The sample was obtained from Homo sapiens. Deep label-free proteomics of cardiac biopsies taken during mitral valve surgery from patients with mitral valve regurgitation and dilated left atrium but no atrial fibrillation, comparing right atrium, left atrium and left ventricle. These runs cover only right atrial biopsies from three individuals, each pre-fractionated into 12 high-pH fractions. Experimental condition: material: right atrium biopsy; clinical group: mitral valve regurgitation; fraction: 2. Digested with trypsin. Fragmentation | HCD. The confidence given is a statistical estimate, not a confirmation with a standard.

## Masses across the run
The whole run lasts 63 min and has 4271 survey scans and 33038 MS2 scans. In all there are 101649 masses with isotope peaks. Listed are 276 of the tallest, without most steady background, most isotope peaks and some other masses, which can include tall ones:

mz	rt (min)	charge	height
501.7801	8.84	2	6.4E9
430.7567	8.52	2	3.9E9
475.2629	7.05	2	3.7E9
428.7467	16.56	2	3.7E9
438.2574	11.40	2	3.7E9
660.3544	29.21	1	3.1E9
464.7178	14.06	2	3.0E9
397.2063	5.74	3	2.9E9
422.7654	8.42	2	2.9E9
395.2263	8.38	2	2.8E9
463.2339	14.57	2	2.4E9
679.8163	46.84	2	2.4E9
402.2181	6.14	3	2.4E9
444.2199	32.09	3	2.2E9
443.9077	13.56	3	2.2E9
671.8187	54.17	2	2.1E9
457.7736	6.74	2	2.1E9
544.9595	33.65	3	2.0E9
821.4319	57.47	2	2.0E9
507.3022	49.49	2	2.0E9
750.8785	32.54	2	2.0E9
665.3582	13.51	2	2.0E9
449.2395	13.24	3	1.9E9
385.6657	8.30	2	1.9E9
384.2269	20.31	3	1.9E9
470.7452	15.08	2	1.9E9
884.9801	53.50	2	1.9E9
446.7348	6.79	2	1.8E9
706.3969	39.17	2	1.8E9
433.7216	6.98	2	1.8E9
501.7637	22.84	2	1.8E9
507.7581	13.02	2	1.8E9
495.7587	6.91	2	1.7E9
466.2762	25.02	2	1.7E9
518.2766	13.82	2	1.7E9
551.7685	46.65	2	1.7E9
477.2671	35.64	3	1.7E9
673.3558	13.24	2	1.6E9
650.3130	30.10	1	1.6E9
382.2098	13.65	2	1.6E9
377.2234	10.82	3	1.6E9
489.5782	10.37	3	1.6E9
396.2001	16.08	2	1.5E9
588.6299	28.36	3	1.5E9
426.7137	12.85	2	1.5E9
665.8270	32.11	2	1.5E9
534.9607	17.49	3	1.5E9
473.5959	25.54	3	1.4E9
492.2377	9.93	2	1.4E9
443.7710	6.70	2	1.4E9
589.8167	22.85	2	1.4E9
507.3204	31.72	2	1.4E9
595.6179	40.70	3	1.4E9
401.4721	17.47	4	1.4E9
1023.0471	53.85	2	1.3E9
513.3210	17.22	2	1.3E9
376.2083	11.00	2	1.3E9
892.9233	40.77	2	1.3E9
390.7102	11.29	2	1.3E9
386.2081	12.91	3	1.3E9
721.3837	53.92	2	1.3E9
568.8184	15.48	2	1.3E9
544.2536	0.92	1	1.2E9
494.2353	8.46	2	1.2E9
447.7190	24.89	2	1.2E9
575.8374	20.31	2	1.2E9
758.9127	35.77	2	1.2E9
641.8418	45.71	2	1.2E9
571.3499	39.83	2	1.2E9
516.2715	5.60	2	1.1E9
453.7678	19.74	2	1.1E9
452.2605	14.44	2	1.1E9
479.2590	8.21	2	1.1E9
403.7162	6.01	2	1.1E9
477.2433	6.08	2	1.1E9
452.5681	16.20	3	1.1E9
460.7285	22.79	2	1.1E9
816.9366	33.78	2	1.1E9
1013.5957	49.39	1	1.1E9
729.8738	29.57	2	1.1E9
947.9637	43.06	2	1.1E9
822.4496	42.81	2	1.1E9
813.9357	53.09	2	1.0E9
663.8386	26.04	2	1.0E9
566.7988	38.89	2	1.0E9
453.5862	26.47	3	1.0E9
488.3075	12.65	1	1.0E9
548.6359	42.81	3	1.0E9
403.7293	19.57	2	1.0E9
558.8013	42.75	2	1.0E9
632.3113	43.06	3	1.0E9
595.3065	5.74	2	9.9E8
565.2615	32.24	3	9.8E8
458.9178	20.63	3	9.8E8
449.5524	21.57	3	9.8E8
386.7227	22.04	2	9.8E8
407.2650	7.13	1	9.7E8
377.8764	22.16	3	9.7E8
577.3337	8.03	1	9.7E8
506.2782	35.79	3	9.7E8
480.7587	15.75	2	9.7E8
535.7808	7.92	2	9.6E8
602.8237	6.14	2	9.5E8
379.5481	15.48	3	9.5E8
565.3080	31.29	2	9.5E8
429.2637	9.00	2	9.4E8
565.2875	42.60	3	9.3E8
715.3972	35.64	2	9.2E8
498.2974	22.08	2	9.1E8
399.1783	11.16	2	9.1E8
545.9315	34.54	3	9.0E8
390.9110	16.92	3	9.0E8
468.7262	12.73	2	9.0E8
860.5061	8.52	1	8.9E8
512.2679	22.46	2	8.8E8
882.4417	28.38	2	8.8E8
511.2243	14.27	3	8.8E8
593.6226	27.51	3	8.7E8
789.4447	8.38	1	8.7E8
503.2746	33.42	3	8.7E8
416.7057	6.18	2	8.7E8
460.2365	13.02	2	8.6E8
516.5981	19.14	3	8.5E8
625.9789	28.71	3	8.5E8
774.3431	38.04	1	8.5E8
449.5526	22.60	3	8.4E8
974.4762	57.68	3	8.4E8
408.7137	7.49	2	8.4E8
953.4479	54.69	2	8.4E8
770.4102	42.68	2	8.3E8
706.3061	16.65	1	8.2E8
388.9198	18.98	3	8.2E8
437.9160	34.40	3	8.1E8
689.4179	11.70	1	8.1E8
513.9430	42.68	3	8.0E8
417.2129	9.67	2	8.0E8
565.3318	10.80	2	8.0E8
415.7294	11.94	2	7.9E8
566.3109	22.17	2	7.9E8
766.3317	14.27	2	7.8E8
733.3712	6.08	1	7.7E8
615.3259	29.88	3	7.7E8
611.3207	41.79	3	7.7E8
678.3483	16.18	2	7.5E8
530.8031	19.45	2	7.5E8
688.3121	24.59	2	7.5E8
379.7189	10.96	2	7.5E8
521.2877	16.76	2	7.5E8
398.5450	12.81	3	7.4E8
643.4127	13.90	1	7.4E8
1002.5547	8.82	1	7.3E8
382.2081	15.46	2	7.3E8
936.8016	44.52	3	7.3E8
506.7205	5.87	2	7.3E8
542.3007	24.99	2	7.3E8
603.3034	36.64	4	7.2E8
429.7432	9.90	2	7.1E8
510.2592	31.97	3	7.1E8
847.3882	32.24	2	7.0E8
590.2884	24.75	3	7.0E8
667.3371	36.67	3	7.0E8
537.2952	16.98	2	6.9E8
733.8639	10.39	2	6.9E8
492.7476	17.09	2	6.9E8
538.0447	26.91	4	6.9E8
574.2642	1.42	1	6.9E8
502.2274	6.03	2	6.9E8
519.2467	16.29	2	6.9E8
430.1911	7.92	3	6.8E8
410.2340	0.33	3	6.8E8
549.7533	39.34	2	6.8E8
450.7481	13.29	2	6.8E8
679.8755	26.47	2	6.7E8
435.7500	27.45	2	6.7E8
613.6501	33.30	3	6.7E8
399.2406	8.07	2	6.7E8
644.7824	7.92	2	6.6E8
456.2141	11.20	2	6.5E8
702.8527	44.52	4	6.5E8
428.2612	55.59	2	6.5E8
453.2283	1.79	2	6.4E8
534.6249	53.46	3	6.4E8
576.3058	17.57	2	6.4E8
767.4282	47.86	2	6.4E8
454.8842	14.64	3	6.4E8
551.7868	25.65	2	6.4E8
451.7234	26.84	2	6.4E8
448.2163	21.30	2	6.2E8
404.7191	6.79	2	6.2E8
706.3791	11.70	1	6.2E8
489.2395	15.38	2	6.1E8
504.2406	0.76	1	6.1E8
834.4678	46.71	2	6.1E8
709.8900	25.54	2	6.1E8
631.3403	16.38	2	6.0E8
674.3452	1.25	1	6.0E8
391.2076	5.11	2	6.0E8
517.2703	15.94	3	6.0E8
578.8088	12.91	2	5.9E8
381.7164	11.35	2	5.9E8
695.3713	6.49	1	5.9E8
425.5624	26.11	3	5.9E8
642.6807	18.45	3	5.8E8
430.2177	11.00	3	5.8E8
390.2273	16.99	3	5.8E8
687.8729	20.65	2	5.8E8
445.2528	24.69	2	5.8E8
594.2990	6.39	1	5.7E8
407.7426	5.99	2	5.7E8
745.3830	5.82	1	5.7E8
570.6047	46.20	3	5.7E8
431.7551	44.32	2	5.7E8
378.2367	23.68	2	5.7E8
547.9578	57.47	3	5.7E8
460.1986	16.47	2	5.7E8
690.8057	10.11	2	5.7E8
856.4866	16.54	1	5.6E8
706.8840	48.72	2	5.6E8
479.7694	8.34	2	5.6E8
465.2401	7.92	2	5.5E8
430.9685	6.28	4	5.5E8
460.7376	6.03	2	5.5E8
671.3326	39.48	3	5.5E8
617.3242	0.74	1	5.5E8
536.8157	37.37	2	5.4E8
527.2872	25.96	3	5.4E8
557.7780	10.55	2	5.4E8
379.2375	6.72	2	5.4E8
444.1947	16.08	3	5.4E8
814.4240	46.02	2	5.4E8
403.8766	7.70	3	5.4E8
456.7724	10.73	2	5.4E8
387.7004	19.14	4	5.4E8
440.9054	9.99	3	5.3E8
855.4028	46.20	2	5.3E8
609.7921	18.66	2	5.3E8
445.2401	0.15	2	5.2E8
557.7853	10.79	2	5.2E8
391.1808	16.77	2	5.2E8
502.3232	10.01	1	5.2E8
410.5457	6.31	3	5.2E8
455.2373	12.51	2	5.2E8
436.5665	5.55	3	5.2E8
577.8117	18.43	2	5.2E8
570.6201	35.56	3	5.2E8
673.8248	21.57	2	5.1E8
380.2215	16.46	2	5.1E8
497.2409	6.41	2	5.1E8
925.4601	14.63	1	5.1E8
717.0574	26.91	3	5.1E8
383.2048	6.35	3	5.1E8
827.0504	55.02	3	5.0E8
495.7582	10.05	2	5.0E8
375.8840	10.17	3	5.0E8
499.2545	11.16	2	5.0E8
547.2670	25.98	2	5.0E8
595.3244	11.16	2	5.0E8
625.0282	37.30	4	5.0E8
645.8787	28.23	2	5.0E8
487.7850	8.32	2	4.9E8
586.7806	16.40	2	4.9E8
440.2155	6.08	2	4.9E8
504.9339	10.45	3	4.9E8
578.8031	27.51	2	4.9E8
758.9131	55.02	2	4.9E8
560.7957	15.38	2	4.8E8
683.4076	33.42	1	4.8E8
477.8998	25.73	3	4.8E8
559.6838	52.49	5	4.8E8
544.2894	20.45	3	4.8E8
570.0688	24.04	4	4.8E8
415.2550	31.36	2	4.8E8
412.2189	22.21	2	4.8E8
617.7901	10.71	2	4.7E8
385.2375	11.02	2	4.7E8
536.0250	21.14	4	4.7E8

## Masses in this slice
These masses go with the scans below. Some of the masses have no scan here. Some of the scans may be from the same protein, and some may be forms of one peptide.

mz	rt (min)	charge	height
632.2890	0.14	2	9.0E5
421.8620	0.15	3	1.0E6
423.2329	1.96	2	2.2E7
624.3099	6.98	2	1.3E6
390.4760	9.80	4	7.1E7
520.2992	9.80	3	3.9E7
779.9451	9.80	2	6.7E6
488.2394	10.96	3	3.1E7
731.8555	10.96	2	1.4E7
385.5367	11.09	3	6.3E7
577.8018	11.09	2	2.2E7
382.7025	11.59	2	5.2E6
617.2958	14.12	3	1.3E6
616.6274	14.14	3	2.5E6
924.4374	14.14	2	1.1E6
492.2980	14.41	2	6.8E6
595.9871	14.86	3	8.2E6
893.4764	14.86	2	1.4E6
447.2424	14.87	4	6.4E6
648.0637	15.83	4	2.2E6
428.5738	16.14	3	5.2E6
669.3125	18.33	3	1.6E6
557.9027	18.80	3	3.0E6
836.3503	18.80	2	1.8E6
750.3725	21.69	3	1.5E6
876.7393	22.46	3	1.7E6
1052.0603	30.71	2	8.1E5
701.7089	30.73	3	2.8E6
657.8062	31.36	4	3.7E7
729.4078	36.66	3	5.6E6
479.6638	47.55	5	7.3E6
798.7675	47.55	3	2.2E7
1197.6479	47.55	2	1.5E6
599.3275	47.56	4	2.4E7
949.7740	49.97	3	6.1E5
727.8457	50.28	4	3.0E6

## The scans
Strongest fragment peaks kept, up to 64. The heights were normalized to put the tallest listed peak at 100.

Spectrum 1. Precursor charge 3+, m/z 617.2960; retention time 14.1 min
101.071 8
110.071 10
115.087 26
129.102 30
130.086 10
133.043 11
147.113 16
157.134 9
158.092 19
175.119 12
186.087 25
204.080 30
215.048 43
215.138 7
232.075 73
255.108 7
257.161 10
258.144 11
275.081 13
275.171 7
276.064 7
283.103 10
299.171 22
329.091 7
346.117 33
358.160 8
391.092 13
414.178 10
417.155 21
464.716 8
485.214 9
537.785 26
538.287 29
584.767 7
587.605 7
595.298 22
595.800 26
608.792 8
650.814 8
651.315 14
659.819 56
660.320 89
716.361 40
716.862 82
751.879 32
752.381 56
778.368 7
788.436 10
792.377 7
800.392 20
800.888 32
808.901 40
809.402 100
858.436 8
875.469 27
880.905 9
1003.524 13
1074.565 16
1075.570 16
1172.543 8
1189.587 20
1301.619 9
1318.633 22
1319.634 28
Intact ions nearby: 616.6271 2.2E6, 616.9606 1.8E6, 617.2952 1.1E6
Peak annotations: y1 = 147.113 | y2 = 275.171 | y6 = 788.436 | y7 = 875.469 | y8 = 1003.524 | y9 = 1074.565 | y9++ = 537.785 | y10 = 1189.587 | y10++ = 595.298 | y11 = 1318.633 | y11++ = 659.819 | y12++ = 716.361 | y13++ = 751.879 | y14++ = 808.901 | b2 = 232.075 | b3 = 346.117 | b4 = 417.155 | y1-H2O = 129.102 | y1-NH3 = 130.086 | y2-H2O = 257.161 | y2-NH3 = 258.144 | y7-NH3 = 858.436 | y11-H2O++ = 650.814 | y14-NH3++ = 800.392 | b3-NH3 = 329.091 | a2 = 204.080 | NA-CO internal = 158.092 | NA internal = 186.087 | C(cam)N internal = 275.081 | NAI internal = 299.171 | IED internal = 358.160 | Q immonium = 101.071 | C(cam) immonium = 133.043 | y9++ isotope = 538.287 | y10++ isotope = 595.800 | y11-H2O++ isotope = 651.315 | y11++ isotope = 660.320 | y12++ isotope = 716.862 | y13++ isotope = 752.381 | y14-NH3++ isotope = 800.888 | y14++ isotope = 809.402 | y9 isotope = 1075.570 | y11 isotope = 1319.634
What it could be: {"AC(cam)NAIEDAQSTRQQQK isolated at M+2": "high, 99%"}
From: Intermembrane lipid transfer protein VPS13C (VPS13C, Q709C8)

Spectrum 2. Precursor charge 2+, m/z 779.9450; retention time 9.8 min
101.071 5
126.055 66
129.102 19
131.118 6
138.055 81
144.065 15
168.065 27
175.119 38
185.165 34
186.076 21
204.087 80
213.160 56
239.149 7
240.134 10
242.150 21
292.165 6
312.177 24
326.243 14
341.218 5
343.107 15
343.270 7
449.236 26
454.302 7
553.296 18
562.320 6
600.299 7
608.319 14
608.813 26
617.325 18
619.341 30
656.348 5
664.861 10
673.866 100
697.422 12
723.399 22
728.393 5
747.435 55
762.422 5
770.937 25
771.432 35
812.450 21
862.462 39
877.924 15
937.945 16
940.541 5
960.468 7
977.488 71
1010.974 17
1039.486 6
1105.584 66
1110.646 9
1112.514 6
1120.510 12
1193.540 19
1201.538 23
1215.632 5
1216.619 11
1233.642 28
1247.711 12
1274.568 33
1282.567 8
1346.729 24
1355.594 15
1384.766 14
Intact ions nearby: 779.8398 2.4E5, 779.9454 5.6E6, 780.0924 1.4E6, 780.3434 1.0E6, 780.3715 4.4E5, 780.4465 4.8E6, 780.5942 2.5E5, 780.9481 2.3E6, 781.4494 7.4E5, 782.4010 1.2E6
Peak annotations: y1 = 175.119 | y2 = 312.177 | y3 = 449.236 | y4 = 562.320 | y5 = 619.341 | y6 = 747.435 | y7 = 862.462 | y8 = 977.488 | y9 = 1105.584 | y9++ = 553.296 | y10 = 1233.642 | y10++ = 617.325 | y11 = 1346.729 | y11++ = 673.866 | y12++ = 723.399 | b2 = 213.160 | b3 = 326.243 | b4 = 454.302 | b6 = 697.422 | b7 = 812.450 | b8 = 940.541 | b10 = 1110.646 | b11 = 1247.711 | b12 = 1384.766 | y8-NH3 = 960.468 | y10-H2O = 1215.632 | y10-NH3 = 1216.619 | y10-H2O++ = 608.319 | y10-NH3++ = 608.813 | y11-H2O++ = 664.861 | a2 = 185.165 | parent-H2O++ = 770.937 | parent-NH3++ = 771.432 | LQ internal = 242.150 | VLQ internal = 341.218 | Q immonium = 101.071
What it could be: {"LVLQKDDKGIHHR": "high, 99%"}
From: Dynamin-like GTPase OPA1, mitochondrial (OPA1, O60313)

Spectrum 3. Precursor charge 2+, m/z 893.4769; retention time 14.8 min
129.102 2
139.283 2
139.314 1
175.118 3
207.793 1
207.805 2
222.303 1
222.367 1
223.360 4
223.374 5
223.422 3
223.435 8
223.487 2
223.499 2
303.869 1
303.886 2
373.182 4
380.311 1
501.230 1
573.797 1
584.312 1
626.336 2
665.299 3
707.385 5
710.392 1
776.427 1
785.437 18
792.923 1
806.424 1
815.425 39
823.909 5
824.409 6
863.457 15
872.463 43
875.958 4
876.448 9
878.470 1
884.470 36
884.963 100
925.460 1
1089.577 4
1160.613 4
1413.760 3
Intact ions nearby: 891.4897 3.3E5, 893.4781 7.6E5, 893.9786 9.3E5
Peak annotations: y1 = 175.118 | y8 = 710.392 | y12 = 1089.577 | y13 = 1160.613 | y15 = 1413.760 | y15++ = 707.385 | y16++ = 785.437 | b3 = 373.182 | b5 = 626.336 | b17++ = 806.424 | parent-H2O++ = 884.470 | parent-NH3++ = 884.963
What it could be: {"SERPRAPGPQAGPGPGVR": "fairly high, 90%"}
From: Wolframin (WFS1, O76024)

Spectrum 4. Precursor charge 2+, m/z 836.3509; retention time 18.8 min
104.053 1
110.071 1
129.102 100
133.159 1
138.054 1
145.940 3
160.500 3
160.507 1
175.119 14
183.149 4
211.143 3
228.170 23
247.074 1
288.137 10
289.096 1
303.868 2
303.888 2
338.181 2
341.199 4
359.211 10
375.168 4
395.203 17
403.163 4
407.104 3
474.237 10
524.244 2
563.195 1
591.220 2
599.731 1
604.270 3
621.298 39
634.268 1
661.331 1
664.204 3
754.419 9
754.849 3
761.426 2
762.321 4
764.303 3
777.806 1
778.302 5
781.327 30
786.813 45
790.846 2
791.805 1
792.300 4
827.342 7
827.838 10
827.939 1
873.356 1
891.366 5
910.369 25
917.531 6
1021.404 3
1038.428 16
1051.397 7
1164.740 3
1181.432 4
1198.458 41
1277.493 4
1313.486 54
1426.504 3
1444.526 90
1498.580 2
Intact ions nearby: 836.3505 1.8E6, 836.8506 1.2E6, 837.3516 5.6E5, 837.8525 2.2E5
Peak annotations: y1 = 175.119 | y2 = 338.181 | y3 = 395.203 | y4 = 524.244 | y5 = 621.298 | y6 = 781.327 | y7 = 910.369 | y8 = 1038.428 | y9 = 1198.458 | y9++ = 599.731 | y10 = 1313.486 | y11 = 1444.526 | y12++ = 786.813 | b2 = 228.170 | b3 = 359.211 | b4 = 474.237 | b5 = 634.268 | b6 = 762.321 | b7 = 891.366 | b8 = 1051.397 | b10 = 1277.493 | y5-NH3 = 604.270 | y6-NH3 = 764.303 | y8-NH3 = 1021.404 | y9-NH3 = 1181.432 | y9-NH3++ = 591.220 | y11-H2O = 1426.504 | y12-H2O++ = 777.806 | y12-NH3++ = 778.302 | b2-NH3 = 211.143 | b3-H2O = 341.199 | b7-H2O = 873.356 | parent-H2O++ = 827.342 | parent-NH3++ = 827.838 | MD internal = 247.074 | C(cam)Q internal = 289.096 | KMD internal = 375.168 | MDC(cam) internal = 407.104 | M immonium = 104.053
What it could be: {"VKMDC(cam)QEC(cam)PEGYR": "high, 99%"}
From: Filamin-A (FLNA, P21333)

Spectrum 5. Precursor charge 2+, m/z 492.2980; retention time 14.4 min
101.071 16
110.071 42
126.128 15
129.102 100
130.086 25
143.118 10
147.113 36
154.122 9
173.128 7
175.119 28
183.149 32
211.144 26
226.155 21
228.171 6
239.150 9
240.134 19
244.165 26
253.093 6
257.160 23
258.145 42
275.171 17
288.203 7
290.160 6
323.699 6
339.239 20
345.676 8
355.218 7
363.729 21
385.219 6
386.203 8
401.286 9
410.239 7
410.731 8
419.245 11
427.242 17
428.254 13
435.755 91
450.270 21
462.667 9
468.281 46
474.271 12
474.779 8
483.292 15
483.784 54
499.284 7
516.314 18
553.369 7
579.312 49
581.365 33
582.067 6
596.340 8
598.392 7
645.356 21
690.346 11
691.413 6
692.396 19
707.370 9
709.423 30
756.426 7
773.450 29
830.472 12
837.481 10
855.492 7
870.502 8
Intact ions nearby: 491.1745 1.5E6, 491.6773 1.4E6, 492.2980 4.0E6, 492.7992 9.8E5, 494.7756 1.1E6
Peak annotations: y1 = 147.113 | y2 = 275.171 | y5 = 598.392 | y6++ = 363.729 | b2 = 258.145 | b3 = 386.203 | b4 = 499.284 | b6 = 709.423 | b6++ = 355.218 | b7 = 837.481 | b7++ = 419.245 | y1-H2O = 129.102 | y1-NH3 = 130.086 | y2-H2O = 257.160 | y4-NH3 = 468.281 | y5-NH3 = 581.365 | b2-H2O = 240.134 | b6-H2O = 691.413 | b6-NH3 = 692.396 | b7-H2O++ = 410.239 | b7-NH3++ = 410.731 | parent-H2O++ = 483.292 | parent-NH3++ = 483.784 | Q immonium = 101.071
What it could be: {"EKQLLPQK": "low, 55%", "EKQLPLQK": "very low, 30%"}
The peaks leave doubt about the order of one residue pair.
From: Leucine-rich repeat transmembrane protein CCDC168 (CCDC168, Q8NDH2), if the peptide is right

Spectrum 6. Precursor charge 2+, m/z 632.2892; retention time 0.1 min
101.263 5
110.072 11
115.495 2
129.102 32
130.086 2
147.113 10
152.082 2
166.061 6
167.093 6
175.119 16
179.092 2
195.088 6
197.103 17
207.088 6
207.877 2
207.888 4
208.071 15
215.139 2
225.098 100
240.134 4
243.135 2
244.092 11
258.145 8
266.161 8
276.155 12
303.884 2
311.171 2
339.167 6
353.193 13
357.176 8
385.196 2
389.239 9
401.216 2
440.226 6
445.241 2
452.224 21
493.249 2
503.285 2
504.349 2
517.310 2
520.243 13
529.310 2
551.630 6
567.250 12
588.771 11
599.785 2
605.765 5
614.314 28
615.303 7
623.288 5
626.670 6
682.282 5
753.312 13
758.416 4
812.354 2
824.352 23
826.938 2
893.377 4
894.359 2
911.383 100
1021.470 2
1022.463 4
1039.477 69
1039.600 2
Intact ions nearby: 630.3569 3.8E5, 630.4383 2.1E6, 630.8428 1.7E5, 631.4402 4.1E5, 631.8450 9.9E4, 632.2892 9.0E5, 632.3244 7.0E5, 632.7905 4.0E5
Peak annotations: y1 = 175.119 | y3 = 452.224 | y4 = 567.250 | y5 = 682.282 | y6 = 753.312 | y7 = 824.352 | y8 = 911.383 | y9 = 1039.477 | y9++ = 520.243 | y10++ = 588.771 | b2 = 225.098 | b3 = 353.193 | b4 = 440.226 | b8 = 812.354 | y8-H2O = 893.377 | y8-NH3 = 894.359 | y9-H2O = 1021.470 | y9-NH3 = 1022.463 | b2-H2O = 207.088 | b5-H2O = 493.249 | a2 = 197.103 | parent-H2O++ = 623.288 | HK internal = 266.161 | H immonium = 110.072
What it could be: {"SHKSAADDYNR": "high, 99%"}
From: Sorting nexin-6 (SNX6, Q9UNH7)

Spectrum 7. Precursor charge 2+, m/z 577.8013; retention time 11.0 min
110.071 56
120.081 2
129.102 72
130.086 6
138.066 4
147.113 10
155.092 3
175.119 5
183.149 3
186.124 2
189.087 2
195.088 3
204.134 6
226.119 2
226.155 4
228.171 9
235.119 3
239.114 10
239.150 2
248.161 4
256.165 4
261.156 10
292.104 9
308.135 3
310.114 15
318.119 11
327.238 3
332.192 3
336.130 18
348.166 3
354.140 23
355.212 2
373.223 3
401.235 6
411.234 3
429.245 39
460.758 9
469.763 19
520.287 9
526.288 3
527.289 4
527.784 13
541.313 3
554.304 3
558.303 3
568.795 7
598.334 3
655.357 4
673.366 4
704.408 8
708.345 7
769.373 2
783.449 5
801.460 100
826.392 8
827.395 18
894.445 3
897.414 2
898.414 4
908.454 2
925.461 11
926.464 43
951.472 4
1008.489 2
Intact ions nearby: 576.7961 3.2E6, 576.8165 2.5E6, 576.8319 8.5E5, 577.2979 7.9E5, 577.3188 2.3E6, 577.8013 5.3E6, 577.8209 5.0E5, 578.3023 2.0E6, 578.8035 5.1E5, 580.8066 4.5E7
Peak annotations: y1 = 147.113 | y2 = 204.134 | y3 = 261.156 | y4 = 332.192 | y5 = 429.245 | y7 = 704.408 | y8 = 801.460 | y8++ = 401.235 | y9++ = 469.763 | y10++ = 520.287 | b3 = 354.140 | b8 = 894.445 | b9 = 951.472 | b10 = 1008.489 | y1-H2O = 129.102 | y1-NH3 = 130.086 | y2-H2O = 186.124 | b3-H2O = 336.130 | b6-H2O = 708.345 | a2 = 189.087 | parent-H2O++ = 568.795 | PAG internal = 226.119 | PK internal = 226.155 | HP internal = 235.119 | TH internal = 239.114 | PKF internal = 373.223 | PKFPA internal = 541.313 | PKFPAG internal = 598.334 | H immonium = 110.071 | F immonium = 120.081
What it could be: {"DTHPKFPAGGK": "high, 99%"}
From: NADH-cytochrome b5 reductase 3 (CYB5R3, P00387)

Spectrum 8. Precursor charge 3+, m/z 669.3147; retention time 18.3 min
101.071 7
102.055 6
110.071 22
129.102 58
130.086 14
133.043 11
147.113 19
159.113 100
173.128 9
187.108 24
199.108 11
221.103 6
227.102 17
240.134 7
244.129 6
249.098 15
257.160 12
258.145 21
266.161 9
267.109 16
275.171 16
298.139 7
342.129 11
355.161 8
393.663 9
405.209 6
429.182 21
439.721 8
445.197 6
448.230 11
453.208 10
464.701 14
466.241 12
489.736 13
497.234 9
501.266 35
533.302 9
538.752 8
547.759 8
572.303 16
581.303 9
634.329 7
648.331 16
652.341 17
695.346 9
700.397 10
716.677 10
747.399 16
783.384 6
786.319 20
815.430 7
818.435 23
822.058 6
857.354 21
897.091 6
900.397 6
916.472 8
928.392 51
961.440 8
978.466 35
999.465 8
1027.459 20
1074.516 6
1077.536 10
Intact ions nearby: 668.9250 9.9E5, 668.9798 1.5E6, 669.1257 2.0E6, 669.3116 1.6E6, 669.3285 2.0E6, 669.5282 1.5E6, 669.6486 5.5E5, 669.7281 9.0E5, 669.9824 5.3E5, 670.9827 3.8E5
Peak annotations: y1 = 147.113 | y4 = 405.209 | y5 = 533.302 | y6 = 648.331 | y7 = 747.399 | y8 = 818.435 | y9 = 978.466 | y9++ = 489.736 | y10 = 1077.536 | b4 = 445.197 | b7 = 786.319 | b7++ = 393.663 | b8 = 857.354 | b8++ = 429.182 | b9 = 928.392 | b9++ = 464.701 | b10 = 1027.459 | y1-H2O = 129.102 | y1-NH3 = 130.086 | y9-NH3 = 961.440 | a9 = 900.397 | a10 = 999.465 | PED internal = 342.129 | E immonium = 102.055 | C(cam) immonium = 133.043
What it could be: {"ARGC(cam)PEDAAVC(cam)AVDKNGSK isolated at M+1": "high, 99%"}
From: Cation-independent mannose-6-phosphate receptor (IGF2R, P11717)

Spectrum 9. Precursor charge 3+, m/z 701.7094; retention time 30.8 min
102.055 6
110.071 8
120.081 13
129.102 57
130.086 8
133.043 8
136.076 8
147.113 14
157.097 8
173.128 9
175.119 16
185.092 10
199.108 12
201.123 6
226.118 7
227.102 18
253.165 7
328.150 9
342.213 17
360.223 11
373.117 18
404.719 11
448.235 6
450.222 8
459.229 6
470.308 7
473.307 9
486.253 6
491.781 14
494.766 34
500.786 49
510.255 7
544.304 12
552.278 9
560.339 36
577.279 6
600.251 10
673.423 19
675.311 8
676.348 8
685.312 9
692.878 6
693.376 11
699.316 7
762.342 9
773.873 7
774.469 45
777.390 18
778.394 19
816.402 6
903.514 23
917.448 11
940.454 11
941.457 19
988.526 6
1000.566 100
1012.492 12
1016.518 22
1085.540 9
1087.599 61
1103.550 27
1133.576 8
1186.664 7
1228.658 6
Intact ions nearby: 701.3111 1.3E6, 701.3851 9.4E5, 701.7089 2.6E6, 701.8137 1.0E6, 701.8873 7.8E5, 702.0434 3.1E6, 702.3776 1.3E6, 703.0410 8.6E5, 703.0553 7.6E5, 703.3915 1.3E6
Peak annotations: y1 = 147.113 | y3 = 360.223 | y4 = 473.307 | y5 = 560.339 | y6 = 673.423 | y7 = 774.469 | y8 = 903.514 | y9 = 1000.566 | y9++ = 500.786 | y10 = 1087.599 | y10++ = 544.304 | y11 = 1186.664 | b3 = 342.213 | b4 = 470.308 | b7 = 816.402 | b8 = 917.448 | b8++ = 459.229 | b9 = 1016.518 | b10 = 1103.550 | b10++ = 552.278 | y1-H2O = 129.102 | y1-NH3 = 130.086 | y9-H2O++ = 491.781 | b2-NH3 = 226.118 | b8-H2O++ = 450.222 | b10-H2O = 1085.540 | a9 = 988.526 | SP-CO internal = 157.097 | TV-CO internal = 173.128 | SP internal = 185.092 | PE-CO internal = 199.108 | TV internal = 201.123 | PE internal = 227.102 | PET internal = 328.150 | E immonium = 102.055 | C(cam) immonium = 133.043
What it could be: {"KNVKEGC(cam)TVSPETISLNVK": "high, 99%"}
From: Dynamin-like GTPase OPA1, mitochondrial (OPA1, O60313)
Likely interfering peptide: ENM(ox)AYTVEC(cam)LR (2+, m/z 701.31): y1 = 175.119 | y3 = 448.235 | y4 = 577.279 | y5 = 676.348 | y6 = 777.390 | y7 = 940.454

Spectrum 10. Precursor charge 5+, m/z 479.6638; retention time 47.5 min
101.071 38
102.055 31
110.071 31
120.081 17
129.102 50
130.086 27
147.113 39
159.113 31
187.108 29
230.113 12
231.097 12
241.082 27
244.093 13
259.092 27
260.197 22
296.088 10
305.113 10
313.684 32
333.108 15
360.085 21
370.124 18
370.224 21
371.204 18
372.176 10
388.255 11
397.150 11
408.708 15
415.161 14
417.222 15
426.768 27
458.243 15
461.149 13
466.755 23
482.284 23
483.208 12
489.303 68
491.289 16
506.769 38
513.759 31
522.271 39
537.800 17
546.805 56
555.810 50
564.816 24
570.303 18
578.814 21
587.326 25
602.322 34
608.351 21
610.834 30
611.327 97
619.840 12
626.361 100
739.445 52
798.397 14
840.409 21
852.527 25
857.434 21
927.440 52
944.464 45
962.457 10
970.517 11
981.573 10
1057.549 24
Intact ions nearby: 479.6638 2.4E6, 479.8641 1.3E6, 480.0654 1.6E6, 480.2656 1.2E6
Peak annotations: y1 = 147.113 | y2 = 260.197 | y3 = 388.255 | y4 = 489.303 | y5 = 626.361 | y5++ = 313.684 | y6 = 739.445 | y6++ = 370.224 | y7 = 852.527 | y7++ = 426.768 | y8 = 981.573 | y8++ = 491.289 | y9++ = 555.810 | y10++ = 619.840 | b2 = 187.108 | b8++ = 458.243 | b9++ = 522.271 | b10++ = 578.814 | y1-H2O = 129.102 | y1-NH3 = 130.086 | y5-H2O = 608.351 | y8-H2O++ = 482.284 | y9-H2O++ = 546.805 | y10-H2O++ = 610.834 | y10-NH3++ = 611.327 | b9-NH3++ = 513.759 | b10-NH3++ = 570.303 | a2 = 159.113 | TQ internal = 230.113 | EE-CO internal = 231.097 | EE-H2O internal = 241.082 | DQ internal = 244.093 | EE internal = 259.092 | EEL internal = 372.176 | Q immonium = 101.071 | E immonium = 102.055 | H immonium = 110.071
What it could be: {"VSDKEKIDQLQEELLHTQLK": "high, 99%"}
From: Dynamin-like GTPase OPA1, mitochondrial (OPA1, O60313)

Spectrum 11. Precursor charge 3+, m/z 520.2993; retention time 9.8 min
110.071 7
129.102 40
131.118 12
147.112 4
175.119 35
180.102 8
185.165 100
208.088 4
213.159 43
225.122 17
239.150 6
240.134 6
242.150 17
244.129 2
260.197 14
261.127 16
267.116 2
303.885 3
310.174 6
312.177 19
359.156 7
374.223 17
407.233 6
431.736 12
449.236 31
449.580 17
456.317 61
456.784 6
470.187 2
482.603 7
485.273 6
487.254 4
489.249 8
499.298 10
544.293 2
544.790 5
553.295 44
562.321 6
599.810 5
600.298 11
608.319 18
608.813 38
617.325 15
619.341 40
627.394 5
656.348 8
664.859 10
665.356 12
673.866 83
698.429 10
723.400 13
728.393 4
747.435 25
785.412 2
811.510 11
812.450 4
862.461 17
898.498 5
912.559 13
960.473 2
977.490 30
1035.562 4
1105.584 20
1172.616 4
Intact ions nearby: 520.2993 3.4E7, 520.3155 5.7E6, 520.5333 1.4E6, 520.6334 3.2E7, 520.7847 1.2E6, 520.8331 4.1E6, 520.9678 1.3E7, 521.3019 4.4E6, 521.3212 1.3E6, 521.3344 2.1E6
The same neutral mass as scan 2, at another charge and at about the same time. Shared peaks include that scan's y6, y7, y8, y9, y9++, y10++, y11++ and y12++.
Peak annotations: y1 = 175.119 | y2 = 312.177 | y3 = 449.236 | y3++ = 225.122 | y4 = 562.321 | y5 = 619.341 | y5++ = 310.174 | y6 = 747.435 | y6++ = 374.223 | y7 = 862.461 | y7++ = 431.736 | y8 = 977.490 | y8++ = 489.249 | y9 = 1105.584 | y9++ = 553.295 | y10++ = 617.325 | y11++ = 673.866 | y11+++ = 449.580 | y12++ = 723.400 | y12+++ = 482.603 | b2 = 213.159 | b7 = 812.450 | y9-H2O++ = 544.293 | y10-H2O++ = 608.319 | y10-NH3++ = 608.813 | y11-H2O++ = 664.859 | y11-NH3++ = 665.356 | a2 = 185.165 | LQ internal = 242.150 | KD internal = 244.129 | KDD internal = 359.156 | LQKD internal = 485.273 | KDDK internal = 487.254 | H immonium = 110.071
What it could be: {"LVLQKDDKGIHHR": "high, 99%"}
From: Dynamin-like GTPase OPA1, mitochondrial (OPA1, O60313)
Likely interfering peptide: KTLAKPNIR (2+, m/z 520.83): y4 = 499.298 | y5 = 627.394 | y6 = 698.429 | y7 = 811.510 | y8 = 912.559

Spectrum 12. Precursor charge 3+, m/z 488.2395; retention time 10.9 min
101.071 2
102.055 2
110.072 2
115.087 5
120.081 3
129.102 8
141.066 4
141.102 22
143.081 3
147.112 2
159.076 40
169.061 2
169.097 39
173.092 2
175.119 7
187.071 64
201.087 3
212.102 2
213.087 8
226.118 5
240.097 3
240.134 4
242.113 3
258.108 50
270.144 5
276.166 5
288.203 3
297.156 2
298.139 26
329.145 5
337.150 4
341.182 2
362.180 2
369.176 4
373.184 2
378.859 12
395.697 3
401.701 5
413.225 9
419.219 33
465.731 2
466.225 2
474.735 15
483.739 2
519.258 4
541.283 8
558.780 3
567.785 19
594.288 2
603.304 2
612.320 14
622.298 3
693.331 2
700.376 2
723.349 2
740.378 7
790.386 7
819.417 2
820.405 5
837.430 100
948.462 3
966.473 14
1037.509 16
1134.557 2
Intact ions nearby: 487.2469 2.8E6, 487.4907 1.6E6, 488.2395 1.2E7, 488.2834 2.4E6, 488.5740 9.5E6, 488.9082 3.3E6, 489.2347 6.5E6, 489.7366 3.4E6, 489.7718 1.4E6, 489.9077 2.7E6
Peak annotations: y1 = 175.119 | y2 = 276.166 | y3 = 413.225 | y4 = 541.283 | y5 = 612.320 | y6 = 740.378 | y7 = 837.430 | y7++ = 419.219 | y8 = 966.473 | y8++ = 483.739 | y9 = 1037.509 | y9++ = 519.258 | y10 = 1134.557 | y10++ = 567.785 | y11++ = 603.304 | b2 = 187.071 | b3 = 258.108 | b4 = 329.145 | y6-NH3 = 723.349 | y6-NH3++ = 362.180 | y7-H2O = 819.417 | y7-NH3 = 820.405 | y8-H2O = 948.462 | y8-H2O++ = 474.735 | y10-H2O++ = 558.780 | b2-H2O = 169.061 | b3-H2O = 240.097 | a2 = 159.076 | AA-CO internal = 115.087 | AP-CO internal = 141.102 | AA internal = 143.081 | AP internal = 169.097 | AE-CO internal = 173.092 | AE internal = 201.087 | PQ internal = 226.118 | AAP internal = 240.134 | PQA internal = 297.156 | PAE internal = 298.139 | APAE internal = 369.176 | PAEPQA internal = 594.288 | Q immonium = 101.071 | E immonium = 102.055 | H immonium = 110.072
What it could be: {"DAAAPAEPQAQHTR": "high, 99%"}
From: Wolframin (WFS1, O76024)

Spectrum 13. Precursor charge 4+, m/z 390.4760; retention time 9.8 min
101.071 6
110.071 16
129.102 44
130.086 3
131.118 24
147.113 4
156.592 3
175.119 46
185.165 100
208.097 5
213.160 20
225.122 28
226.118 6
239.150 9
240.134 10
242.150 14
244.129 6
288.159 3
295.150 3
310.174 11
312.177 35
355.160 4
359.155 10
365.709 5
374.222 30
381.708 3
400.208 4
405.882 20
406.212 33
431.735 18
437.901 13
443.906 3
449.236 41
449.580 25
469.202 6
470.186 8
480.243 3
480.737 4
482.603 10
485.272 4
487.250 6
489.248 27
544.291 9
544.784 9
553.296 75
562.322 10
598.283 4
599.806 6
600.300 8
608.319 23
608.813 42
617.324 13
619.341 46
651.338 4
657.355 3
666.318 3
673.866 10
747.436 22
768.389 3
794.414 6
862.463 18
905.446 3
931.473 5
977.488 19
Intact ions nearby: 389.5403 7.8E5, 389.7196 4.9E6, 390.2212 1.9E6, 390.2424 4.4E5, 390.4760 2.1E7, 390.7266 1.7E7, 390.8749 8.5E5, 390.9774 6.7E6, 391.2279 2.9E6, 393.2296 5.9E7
The same neutral mass as scan 2, at another charge and at about the same time. Recurring here: that scan's y4, y5, y6, y7, y8, y9++, y10++ and y11++.
Peak annotations: y1 = 175.119 | y2 = 312.177 | y2++ = 156.592 | y3 = 449.236 | y3++ = 225.122 | y4 = 562.322 | y5 = 619.341 | y5++ = 310.174 | y6 = 747.436 | y6++ = 374.222 | y7 = 862.463 | y7++ = 431.735 | y7+++ = 288.159 | y8 = 977.488 | y8++ = 489.248 | y9++ = 553.296 | y10++ = 617.324 | y11++ = 673.866 | y11+++ = 449.580 | y12+++ = 482.603 | b2 = 213.160 | y2-NH3 = 295.150 | y6-NH3++ = 365.709 | y8-H2O++ = 480.243 | y8-NH3++ = 480.737 | y9-H2O++ = 544.291 | y9-NH3++ = 544.784 | y10-H2O++ = 608.319 | y10-NH3++ = 608.813 | a2 = 185.165 | LQ internal = 242.150 | KD internal = 244.129 | KDD internal = 359.155 | LQKD internal = 485.272 | KDDK internal = 487.250 | Q immonium = 101.071 | H immonium = 110.071
What it could be: {"LVLQKDDKGIHHR": "high, 99%"}
From: Dynamin-like GTPase OPA1, mitochondrial (OPA1, O60313)

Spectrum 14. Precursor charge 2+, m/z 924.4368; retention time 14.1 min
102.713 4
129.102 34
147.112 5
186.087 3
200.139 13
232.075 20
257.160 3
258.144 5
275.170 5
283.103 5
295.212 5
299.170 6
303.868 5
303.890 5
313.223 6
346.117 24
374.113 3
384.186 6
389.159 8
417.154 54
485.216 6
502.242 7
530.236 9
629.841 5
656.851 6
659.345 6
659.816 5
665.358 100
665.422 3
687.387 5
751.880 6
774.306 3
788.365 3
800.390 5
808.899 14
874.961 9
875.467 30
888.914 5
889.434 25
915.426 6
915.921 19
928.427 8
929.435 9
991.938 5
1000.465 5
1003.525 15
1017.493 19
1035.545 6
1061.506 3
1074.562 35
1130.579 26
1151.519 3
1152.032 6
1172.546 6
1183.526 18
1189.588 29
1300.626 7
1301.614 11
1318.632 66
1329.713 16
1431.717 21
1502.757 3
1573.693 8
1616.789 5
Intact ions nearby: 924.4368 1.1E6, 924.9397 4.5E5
Peak annotations: y1 = 147.112 | y2 = 275.170 | y5 = 687.387 | y7 = 875.467 | y8 = 1003.525 | y9 = 1074.562 | y10 = 1189.588 | y11 = 1318.632 | y11++ = 659.816 | y12 = 1431.717 | y13 = 1502.757 | y13++ = 751.880 | y14 = 1616.789 | y14++ = 808.899 | y15++ = 888.914 | b2 = 232.075 | b3 = 346.117 | b4 = 417.154 | b5 = 530.236 | b7 = 774.306 | b14 = 1573.693 | y1-H2O = 129.102 | y2-H2O = 257.160 | y2-NH3 = 258.144 | y11-H2O = 1300.626 | y11-NH3 = 1301.614 | y14-NH3++ = 800.390 | a4 = 389.159 | a5 = 502.242 | parent-H2O++ = 915.426 | parent-NH3++ = 915.921 | NA internal = 186.087 | NAI internal = 299.170
What it could be: {"AC(cam)NAIEDAQSTRQQQK": "high, 99%"}
From: Intermembrane lipid transfer protein VPS13C (VPS13C, Q709C8)

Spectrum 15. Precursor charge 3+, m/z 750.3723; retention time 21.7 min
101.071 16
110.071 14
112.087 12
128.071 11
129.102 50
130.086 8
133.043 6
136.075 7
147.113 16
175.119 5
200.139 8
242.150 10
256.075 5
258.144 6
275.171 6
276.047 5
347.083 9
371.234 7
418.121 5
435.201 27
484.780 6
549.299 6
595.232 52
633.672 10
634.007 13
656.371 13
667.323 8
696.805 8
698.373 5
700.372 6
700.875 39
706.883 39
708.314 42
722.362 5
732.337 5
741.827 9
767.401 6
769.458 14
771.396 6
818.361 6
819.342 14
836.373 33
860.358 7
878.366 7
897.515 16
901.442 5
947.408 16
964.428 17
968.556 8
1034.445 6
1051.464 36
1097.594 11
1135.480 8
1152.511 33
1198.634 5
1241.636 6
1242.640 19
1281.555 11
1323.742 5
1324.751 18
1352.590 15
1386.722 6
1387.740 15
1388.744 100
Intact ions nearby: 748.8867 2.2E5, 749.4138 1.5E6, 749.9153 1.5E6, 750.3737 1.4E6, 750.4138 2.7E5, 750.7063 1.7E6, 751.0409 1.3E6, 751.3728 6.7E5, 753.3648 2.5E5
Peak annotations: y1 = 147.113 | y2 = 275.171 | y3 = 435.201 | y4 = 595.232 | y5 = 708.314 | y6 = 836.373 | y7 = 964.428 | y8 = 1051.464 | y9 = 1152.511 | y10 = 1281.555 | y11 = 1352.590 | b2 = 200.139 | b6 = 656.371 | b7 = 769.458 | b8 = 897.515 | b9 = 968.556 | b9++ = 484.780 | b10 = 1097.594 | b10++ = 549.299 | b11 = 1198.634 | b14++ = 771.396 | y1-H2O = 129.102 | y1-NH3 = 130.086 | y2-NH3 = 258.144 | y6-NH3 = 819.342 | y7-NH3 = 947.408 | y8-NH3 = 1034.445 | y9-NH3 = 1135.480 | LQ internal = 242.150 | Q immonium = 101.071 | C(cam) immonium = 133.043
What it could be: {"AKNKDVLQAETSQQLC(cam)C(cam)QK": "high, 99%"}
From: Sorting nexin-6 (SNX6, Q9UNH7)

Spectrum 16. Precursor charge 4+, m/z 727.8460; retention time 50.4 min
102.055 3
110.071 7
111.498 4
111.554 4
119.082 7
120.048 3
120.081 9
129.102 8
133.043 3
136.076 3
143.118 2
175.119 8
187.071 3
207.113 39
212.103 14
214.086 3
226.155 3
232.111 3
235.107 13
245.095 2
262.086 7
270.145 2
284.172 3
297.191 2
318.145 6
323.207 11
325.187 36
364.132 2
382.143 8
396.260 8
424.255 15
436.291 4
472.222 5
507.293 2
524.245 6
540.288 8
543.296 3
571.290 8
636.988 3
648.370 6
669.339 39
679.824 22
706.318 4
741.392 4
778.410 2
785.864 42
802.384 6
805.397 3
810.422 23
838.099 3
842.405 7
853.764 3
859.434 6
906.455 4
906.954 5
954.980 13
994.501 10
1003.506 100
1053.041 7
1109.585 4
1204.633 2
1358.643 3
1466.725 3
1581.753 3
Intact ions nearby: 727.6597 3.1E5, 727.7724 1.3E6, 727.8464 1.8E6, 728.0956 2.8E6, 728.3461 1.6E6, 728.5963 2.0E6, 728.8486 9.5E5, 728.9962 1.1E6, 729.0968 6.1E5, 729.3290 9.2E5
Peak annotations: nothing assigned
What it could be: no peptide assigned

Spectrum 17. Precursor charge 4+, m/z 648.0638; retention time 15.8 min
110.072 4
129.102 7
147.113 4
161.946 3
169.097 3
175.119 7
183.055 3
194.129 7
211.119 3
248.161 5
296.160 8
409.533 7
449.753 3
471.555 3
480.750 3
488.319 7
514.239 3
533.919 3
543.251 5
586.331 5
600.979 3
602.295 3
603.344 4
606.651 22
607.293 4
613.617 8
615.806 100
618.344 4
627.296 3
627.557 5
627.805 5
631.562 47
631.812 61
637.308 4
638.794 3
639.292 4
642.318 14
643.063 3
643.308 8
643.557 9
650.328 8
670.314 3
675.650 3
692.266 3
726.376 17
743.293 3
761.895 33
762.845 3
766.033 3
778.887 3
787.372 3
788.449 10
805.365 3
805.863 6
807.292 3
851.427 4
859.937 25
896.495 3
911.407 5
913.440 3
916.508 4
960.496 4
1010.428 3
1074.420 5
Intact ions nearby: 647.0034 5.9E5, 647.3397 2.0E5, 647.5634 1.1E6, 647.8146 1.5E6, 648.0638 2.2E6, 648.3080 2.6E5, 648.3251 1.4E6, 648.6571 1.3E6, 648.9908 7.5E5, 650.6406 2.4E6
Peak annotations: y1 = 175.119 | y5 = 650.328 | y8 = 960.496 | y8++ = 480.750 | y20+++ = 787.372 | b6 = 670.314 | b10+++ = 409.533 | b12+++ = 471.555 | b13+++ = 514.239 | b14+++ = 543.251 | b16+++ = 613.617 | b18+++ = 675.650 | y5-CH4SO = 586.331 | y8-CH4SO = 896.495 | b2-NH3 = 211.119 | b14-H2O++ = 805.365 | b14-NH3++ = 805.863 | b16-NH3++ = 911.407 | a6 = 642.318 | parent-CH4SO++++ = 631.562 | parent-H2O++++ = 643.063 | parent-NH3++++ = 643.308 | parent-CH4SO++++ isotope = 631.812 | parent-NH3++++ isotope = 643.557
What it could be: {"ARPESERERDGEQSPNVSLM(ox)QR isolated at M+2": "high, 99%"}
From: DDB1- and CUL4-associated factor 6 (DCAF6, Q58WW2)

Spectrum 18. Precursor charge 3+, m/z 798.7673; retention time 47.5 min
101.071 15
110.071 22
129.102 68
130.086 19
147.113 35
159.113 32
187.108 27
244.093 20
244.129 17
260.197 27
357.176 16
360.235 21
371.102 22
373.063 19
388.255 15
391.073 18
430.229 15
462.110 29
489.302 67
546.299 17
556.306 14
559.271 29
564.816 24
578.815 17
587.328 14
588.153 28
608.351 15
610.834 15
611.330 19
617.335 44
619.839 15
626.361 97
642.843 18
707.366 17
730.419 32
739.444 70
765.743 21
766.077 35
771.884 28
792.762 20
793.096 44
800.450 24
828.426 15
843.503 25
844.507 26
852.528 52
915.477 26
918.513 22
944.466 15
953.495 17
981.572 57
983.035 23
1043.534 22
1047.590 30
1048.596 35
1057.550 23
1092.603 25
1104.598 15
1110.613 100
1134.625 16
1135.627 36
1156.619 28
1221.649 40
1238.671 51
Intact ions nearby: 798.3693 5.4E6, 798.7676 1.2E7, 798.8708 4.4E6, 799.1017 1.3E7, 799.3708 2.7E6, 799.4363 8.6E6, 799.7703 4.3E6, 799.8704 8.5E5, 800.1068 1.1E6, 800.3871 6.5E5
The same neutral mass as scan 10, at another charge and at about the same time. The peaks in common include scan 10's y2, y3, y4, y5, y6, y7, y8 and y10++.
Peak annotations: y1 = 147.113 | y2 = 260.197 | y3 = 388.255 | y4 = 489.302 | y5 = 626.361 | y6 = 739.444 | y7 = 852.528 | y8 = 981.572 | y9 = 1110.613 | y10 = 1238.671 | y10++ = 619.839 | y15++ = 918.513 | y16++ = 983.035 | y18++ = 1104.598 | y19+++ = 765.743 | b2 = 187.108 | b4 = 430.229 | b5 = 559.271 | b7 = 800.450 | b8 = 915.477 | b9 = 1043.534 | b10 = 1156.619 | b10++ = 578.815 | b11++ = 642.843 | b12++ = 707.366 | b13++ = 771.884 | b14++ = 828.426 | b16++ = 953.495 | y1-H2O = 129.102 | y1-NH3 = 130.086 | y5-H2O = 608.351 | y9-H2O = 1092.603 | y10-NH3 = 1221.649 | y10-H2O++ = 610.834 | y10-NH3++ = 611.330 | a2 = 159.113 | parent-H2O+++ = 792.762 | parent-NH3+++ = 793.096 | DQ internal = 244.093 | DK internal = 244.129 | IDQ internal = 357.176 | Q immonium = 101.071 | H immonium = 110.071 | y19+++ isotope = 766.077
What it could be: {"VSDKEKIDQLQEELLHTQLK": "high, 99%"}
From: Dynamin-like GTPase OPA1, mitochondrial (OPA1, O60313)

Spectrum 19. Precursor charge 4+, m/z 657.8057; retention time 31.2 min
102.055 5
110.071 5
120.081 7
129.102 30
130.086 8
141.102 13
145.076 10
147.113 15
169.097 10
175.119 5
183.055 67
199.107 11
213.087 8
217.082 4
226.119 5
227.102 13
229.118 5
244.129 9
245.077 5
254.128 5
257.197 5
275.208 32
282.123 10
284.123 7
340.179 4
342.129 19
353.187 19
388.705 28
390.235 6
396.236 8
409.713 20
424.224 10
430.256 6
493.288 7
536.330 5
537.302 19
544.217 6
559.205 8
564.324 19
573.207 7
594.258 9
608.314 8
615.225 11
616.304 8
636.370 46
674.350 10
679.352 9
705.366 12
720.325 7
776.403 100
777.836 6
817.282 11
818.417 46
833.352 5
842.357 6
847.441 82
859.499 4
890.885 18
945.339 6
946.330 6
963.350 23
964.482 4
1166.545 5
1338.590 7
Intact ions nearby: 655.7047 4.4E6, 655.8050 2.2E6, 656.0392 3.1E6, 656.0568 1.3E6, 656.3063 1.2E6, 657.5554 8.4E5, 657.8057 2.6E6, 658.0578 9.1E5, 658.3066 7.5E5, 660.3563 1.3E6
Peak annotations: y1 = 147.113 | b6 = 674.350 | b11 = 1338.590 | b12++ = 720.325 | y1-H2O = 129.102 | y1-NH3 = 130.086 | E immonium = 102.055
What it could be: {"STQKTQTDC(cam)KC(cam)TADSETPSPISGK isolated at M+1": "low, 50%", "MASTTTC(cam)TRFTDEYQLFEELGK": "very low, 10%"}
Another sequence also explains some of the peaks.
From: Leucine-rich repeat transmembrane protein CCDC168 (CCDC168, Q8NDH2), if the peptide is right

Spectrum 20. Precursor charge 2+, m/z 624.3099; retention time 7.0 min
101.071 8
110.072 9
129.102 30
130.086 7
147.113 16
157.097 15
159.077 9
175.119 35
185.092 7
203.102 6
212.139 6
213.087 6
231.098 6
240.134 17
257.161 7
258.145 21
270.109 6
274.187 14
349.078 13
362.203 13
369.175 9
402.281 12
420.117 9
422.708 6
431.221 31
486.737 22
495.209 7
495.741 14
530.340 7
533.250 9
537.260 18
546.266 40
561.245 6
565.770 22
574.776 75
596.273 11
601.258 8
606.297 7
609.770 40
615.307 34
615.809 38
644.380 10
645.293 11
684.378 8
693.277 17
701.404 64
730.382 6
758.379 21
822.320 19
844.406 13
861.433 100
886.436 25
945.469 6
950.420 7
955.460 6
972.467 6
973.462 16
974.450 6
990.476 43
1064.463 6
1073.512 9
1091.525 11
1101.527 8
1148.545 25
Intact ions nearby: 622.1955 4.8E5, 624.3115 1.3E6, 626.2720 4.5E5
Peak annotations: y1 = 175.119 | y2 = 274.187 | y3 = 402.281 | y4 = 530.340 | y5 = 644.380 | y6 = 701.404 | y7 = 861.433 | y7++ = 431.221 | y8 = 990.476 | y8++ = 495.741 | y9 = 1091.525 | y9++ = 546.266 | y10 = 1148.545 | y10++ = 574.776 | b2 = 157.097 | b3 = 258.145 | b10 = 1073.512 | b10++ = 537.260 | y2-NH3 = 257.161 | y6-NH3 = 684.378 | y7-NH3 = 844.406 | y7-NH3++ = 422.708 | y8-H2O = 972.467 | y8-H2O++ = 486.737 | y10-H2O++ = 565.770 | b3-H2O = 240.134 | b4-H2O = 369.175 | a2 = 129.102 | parent-H2O++ = 615.307 | GT internal = 159.077 | TE-CO internal = 203.102 | TE-H2O internal = 213.087 | TE internal = 231.098 | Q immonium = 101.071 | parent-H2O++ isotope = 615.809
What it could be: {"VGTEC(cam)GNQKVR": "high, 99%"}
From: Filamin-A (FLNA, P21333)
Likely interfering peptide: NRDASTLQSQK (2+, m/z 624.32): y1 = 147.113 | y3 = 362.203 | b6 = 645.293 | b7 = 758.379 | b8 = 886.436 | b9 = 973.462 | b10 = 1101.527

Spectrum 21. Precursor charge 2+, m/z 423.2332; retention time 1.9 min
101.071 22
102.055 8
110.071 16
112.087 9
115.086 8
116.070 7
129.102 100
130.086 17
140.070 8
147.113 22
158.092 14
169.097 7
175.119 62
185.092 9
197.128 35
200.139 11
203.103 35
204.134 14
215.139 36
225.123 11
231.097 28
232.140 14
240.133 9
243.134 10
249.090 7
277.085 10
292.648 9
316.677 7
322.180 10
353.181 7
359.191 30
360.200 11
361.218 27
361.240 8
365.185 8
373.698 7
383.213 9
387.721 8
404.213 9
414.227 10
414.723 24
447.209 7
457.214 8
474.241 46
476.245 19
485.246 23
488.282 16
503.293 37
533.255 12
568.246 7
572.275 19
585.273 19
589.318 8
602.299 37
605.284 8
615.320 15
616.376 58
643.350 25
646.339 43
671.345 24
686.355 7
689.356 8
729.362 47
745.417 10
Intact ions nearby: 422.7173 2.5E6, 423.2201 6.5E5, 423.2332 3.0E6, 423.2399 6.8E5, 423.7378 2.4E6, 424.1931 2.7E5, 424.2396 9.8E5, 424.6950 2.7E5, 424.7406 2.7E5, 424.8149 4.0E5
Peak annotations: y1 = 175.119 | y3 = 361.218 | y4 = 476.245 | y5++ = 316.677 | y6++ = 373.698 | b4 = 485.246 | b5 = 572.275 | b6 = 671.345 | y1-NH3 = 158.092 | y5-NH3 = 615.320 | y6-NH3 = 729.362 | y6-NH3++ = 365.185 | a6 = 643.350 | parent-H2O++ = 414.227 | parent-NH3++ = 414.723 | R-NH3 immonium = 112.087
What it could be: {"VNRDSVR": "high, 99%"}
From: Carnitine O-acetyltransferase (CRAT, P43155)

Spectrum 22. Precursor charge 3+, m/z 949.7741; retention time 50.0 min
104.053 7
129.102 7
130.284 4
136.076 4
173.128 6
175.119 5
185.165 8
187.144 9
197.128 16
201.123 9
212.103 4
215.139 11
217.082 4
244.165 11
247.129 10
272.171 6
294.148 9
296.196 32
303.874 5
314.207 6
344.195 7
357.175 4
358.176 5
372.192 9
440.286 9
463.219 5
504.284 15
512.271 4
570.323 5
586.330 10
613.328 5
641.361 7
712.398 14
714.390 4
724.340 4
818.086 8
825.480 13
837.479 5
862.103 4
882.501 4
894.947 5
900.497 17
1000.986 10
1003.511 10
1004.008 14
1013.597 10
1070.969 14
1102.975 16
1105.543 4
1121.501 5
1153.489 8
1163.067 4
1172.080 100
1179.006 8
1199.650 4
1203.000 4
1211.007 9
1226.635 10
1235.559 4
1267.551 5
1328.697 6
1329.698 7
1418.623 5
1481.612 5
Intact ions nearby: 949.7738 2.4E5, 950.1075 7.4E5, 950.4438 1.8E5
Peak annotations: y2 = 294.148 | y4 = 504.284 | y11 = 1481.612 | y18++ = 1102.975 | y19++ = 1153.489 | y20++ = 1211.007 | y21++ = 1267.551 | b2 = 215.139 | b3 = 314.207 | y1-H2O = 129.102 | y4-CH4SO = 440.286 | y19-CH4SO++ = 1121.501 | y20-CH4SO++ = 1179.006 | y21-CH4SO++ = 1235.559 | b2-H2O = 197.128 | b3-H2O = 296.196 | a2 = 187.144 | PIM(ox) internal = 358.176 | M immonium = 104.053
What it could be: {"LTVIDTPGFGDHINNENC(cam)W(diox)QPIM(ox)K": "very low, 35%"}
From: Septin-9 (SEPTIN9, Q9UHD8), if the peptide is right

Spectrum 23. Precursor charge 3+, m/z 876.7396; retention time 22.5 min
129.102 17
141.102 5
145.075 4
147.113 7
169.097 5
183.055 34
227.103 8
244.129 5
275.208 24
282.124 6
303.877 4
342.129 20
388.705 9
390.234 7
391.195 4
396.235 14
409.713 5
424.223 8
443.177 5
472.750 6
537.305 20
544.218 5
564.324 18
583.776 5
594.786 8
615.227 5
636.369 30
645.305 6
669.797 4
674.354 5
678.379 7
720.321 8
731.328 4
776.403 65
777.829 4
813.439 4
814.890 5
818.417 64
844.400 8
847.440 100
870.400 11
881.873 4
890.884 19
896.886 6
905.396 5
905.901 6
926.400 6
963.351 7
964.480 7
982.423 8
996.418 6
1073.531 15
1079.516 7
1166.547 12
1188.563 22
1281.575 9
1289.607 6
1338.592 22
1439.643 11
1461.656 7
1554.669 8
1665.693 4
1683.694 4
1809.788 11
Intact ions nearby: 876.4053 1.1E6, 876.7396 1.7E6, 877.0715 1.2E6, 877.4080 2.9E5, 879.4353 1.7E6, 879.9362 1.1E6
Peak annotations: nothing assigned
What it could be: no peptide assigned

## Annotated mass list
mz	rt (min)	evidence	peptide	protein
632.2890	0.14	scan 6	SHKSAADDYNR	SNX6
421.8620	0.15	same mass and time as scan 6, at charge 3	SHKSAADDYNR	SNX6
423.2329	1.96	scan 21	VNRDSVR	CRAT
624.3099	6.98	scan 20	VGTEC(cam)GNQKVR	FLNA
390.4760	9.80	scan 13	LVLQKDDKGIHHR	OPA1
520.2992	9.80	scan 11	LVLQKDDKGIHHR	OPA1
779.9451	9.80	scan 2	LVLQKDDKGIHHR	OPA1
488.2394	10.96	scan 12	DAAAPAEPQAQHTR	WFS1
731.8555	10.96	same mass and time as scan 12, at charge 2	DAAAPAEPQAQHTR	WFS1
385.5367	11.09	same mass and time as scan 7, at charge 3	DTHPKFPAGGK	CYB5R3
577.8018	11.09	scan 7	DTHPKFPAGGK	CYB5R3
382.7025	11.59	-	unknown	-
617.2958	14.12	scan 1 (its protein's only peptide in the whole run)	AC(cam)NAIEDAQSTRQQQK isolated at M+2	VPS13C (rests on one peptide)
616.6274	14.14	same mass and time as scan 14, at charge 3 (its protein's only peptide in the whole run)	AC(cam)NAIEDAQSTRQQQK	VPS13C (rests on one peptide)
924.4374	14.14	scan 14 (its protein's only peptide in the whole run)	AC(cam)NAIEDAQSTRQQQK	VPS13C (rests on one peptide)
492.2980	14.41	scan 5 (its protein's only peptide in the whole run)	EKQLLPQK (uncertain)	CCDC168, if the peptide is right (rests on one peptide)
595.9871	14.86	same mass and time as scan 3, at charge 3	SERPRAPGPQAGPGPGVR	WFS1
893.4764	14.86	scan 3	SERPRAPGPQAGPGPGVR	WFS1
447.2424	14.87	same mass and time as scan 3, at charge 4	SERPRAPGPQAGPGPGVR	WFS1
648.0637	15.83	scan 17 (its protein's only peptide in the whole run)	ARPESERERDGEQSPNVSLM(ox)QR isolated at M+2	DCAF6 (rests on one peptide)
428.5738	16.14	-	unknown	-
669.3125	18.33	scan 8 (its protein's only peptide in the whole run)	ARGC(cam)PEDAAVC(cam)AVDKNGSK isolated at M+1	IGF2R (rests on one peptide)
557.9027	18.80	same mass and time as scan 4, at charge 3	VKMDC(cam)QEC(cam)PEGYR	FLNA
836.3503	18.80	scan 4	VKMDC(cam)QEC(cam)PEGYR	FLNA
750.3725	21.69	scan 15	AKNKDVLQAETSQQLC(cam)C(cam)QK	SNX6
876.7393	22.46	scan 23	unknown	-
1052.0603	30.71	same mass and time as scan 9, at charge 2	KNVKEGC(cam)TVSPETISLNVK	OPA1
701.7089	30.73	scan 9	KNVKEGC(cam)TVSPETISLNVK	OPA1
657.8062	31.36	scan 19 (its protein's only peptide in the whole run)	STQKTQTDC(cam)KC(cam)TADSETPSPISGK isolated at M+1 (uncertain)	CCDC168, if the peptide is right (rests on one peptide)
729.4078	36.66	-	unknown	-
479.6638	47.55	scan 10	VSDKEKIDQLQEELLHTQLK	OPA1
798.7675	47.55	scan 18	VSDKEKIDQLQEELLHTQLK	OPA1
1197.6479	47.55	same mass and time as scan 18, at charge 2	VSDKEKIDQLQEELLHTQLK	OPA1
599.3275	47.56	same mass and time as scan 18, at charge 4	VSDKEKIDQLQEELLHTQLK	OPA1
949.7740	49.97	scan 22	LTVIDTPGFGDHINNENC(cam)W(diox)QPIM(ox)K (only a guess)	SEPTIN9, if the peptide is right
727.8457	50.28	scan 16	unknown	-

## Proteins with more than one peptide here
- Scans 2, 9, 10, 11, 13 and 18: 3 peptides of Dynamin-like GTPase OPA1, mitochondrial (OPA1, O60313). These scans cover residues 209-228, 246-258 and 369-387 of its 960 residues.
- Scans 3 and 12: 2 peptides of Wolframin (WFS1, O76024). These scans cover residues 38-69 of its 890 residues.
- Scans 4 and 20: 2 peptides of Filamin-A (FLNA, P21333). These scans cover residues 570-580 and 2472-2484 of its 2647 residues.
- Scans 6 and 15: 2 peptides of Sorting nexin-6 (SNX6, Q9UNH7). These scans cover residues 237-247 and 332-350 of its 406 residues.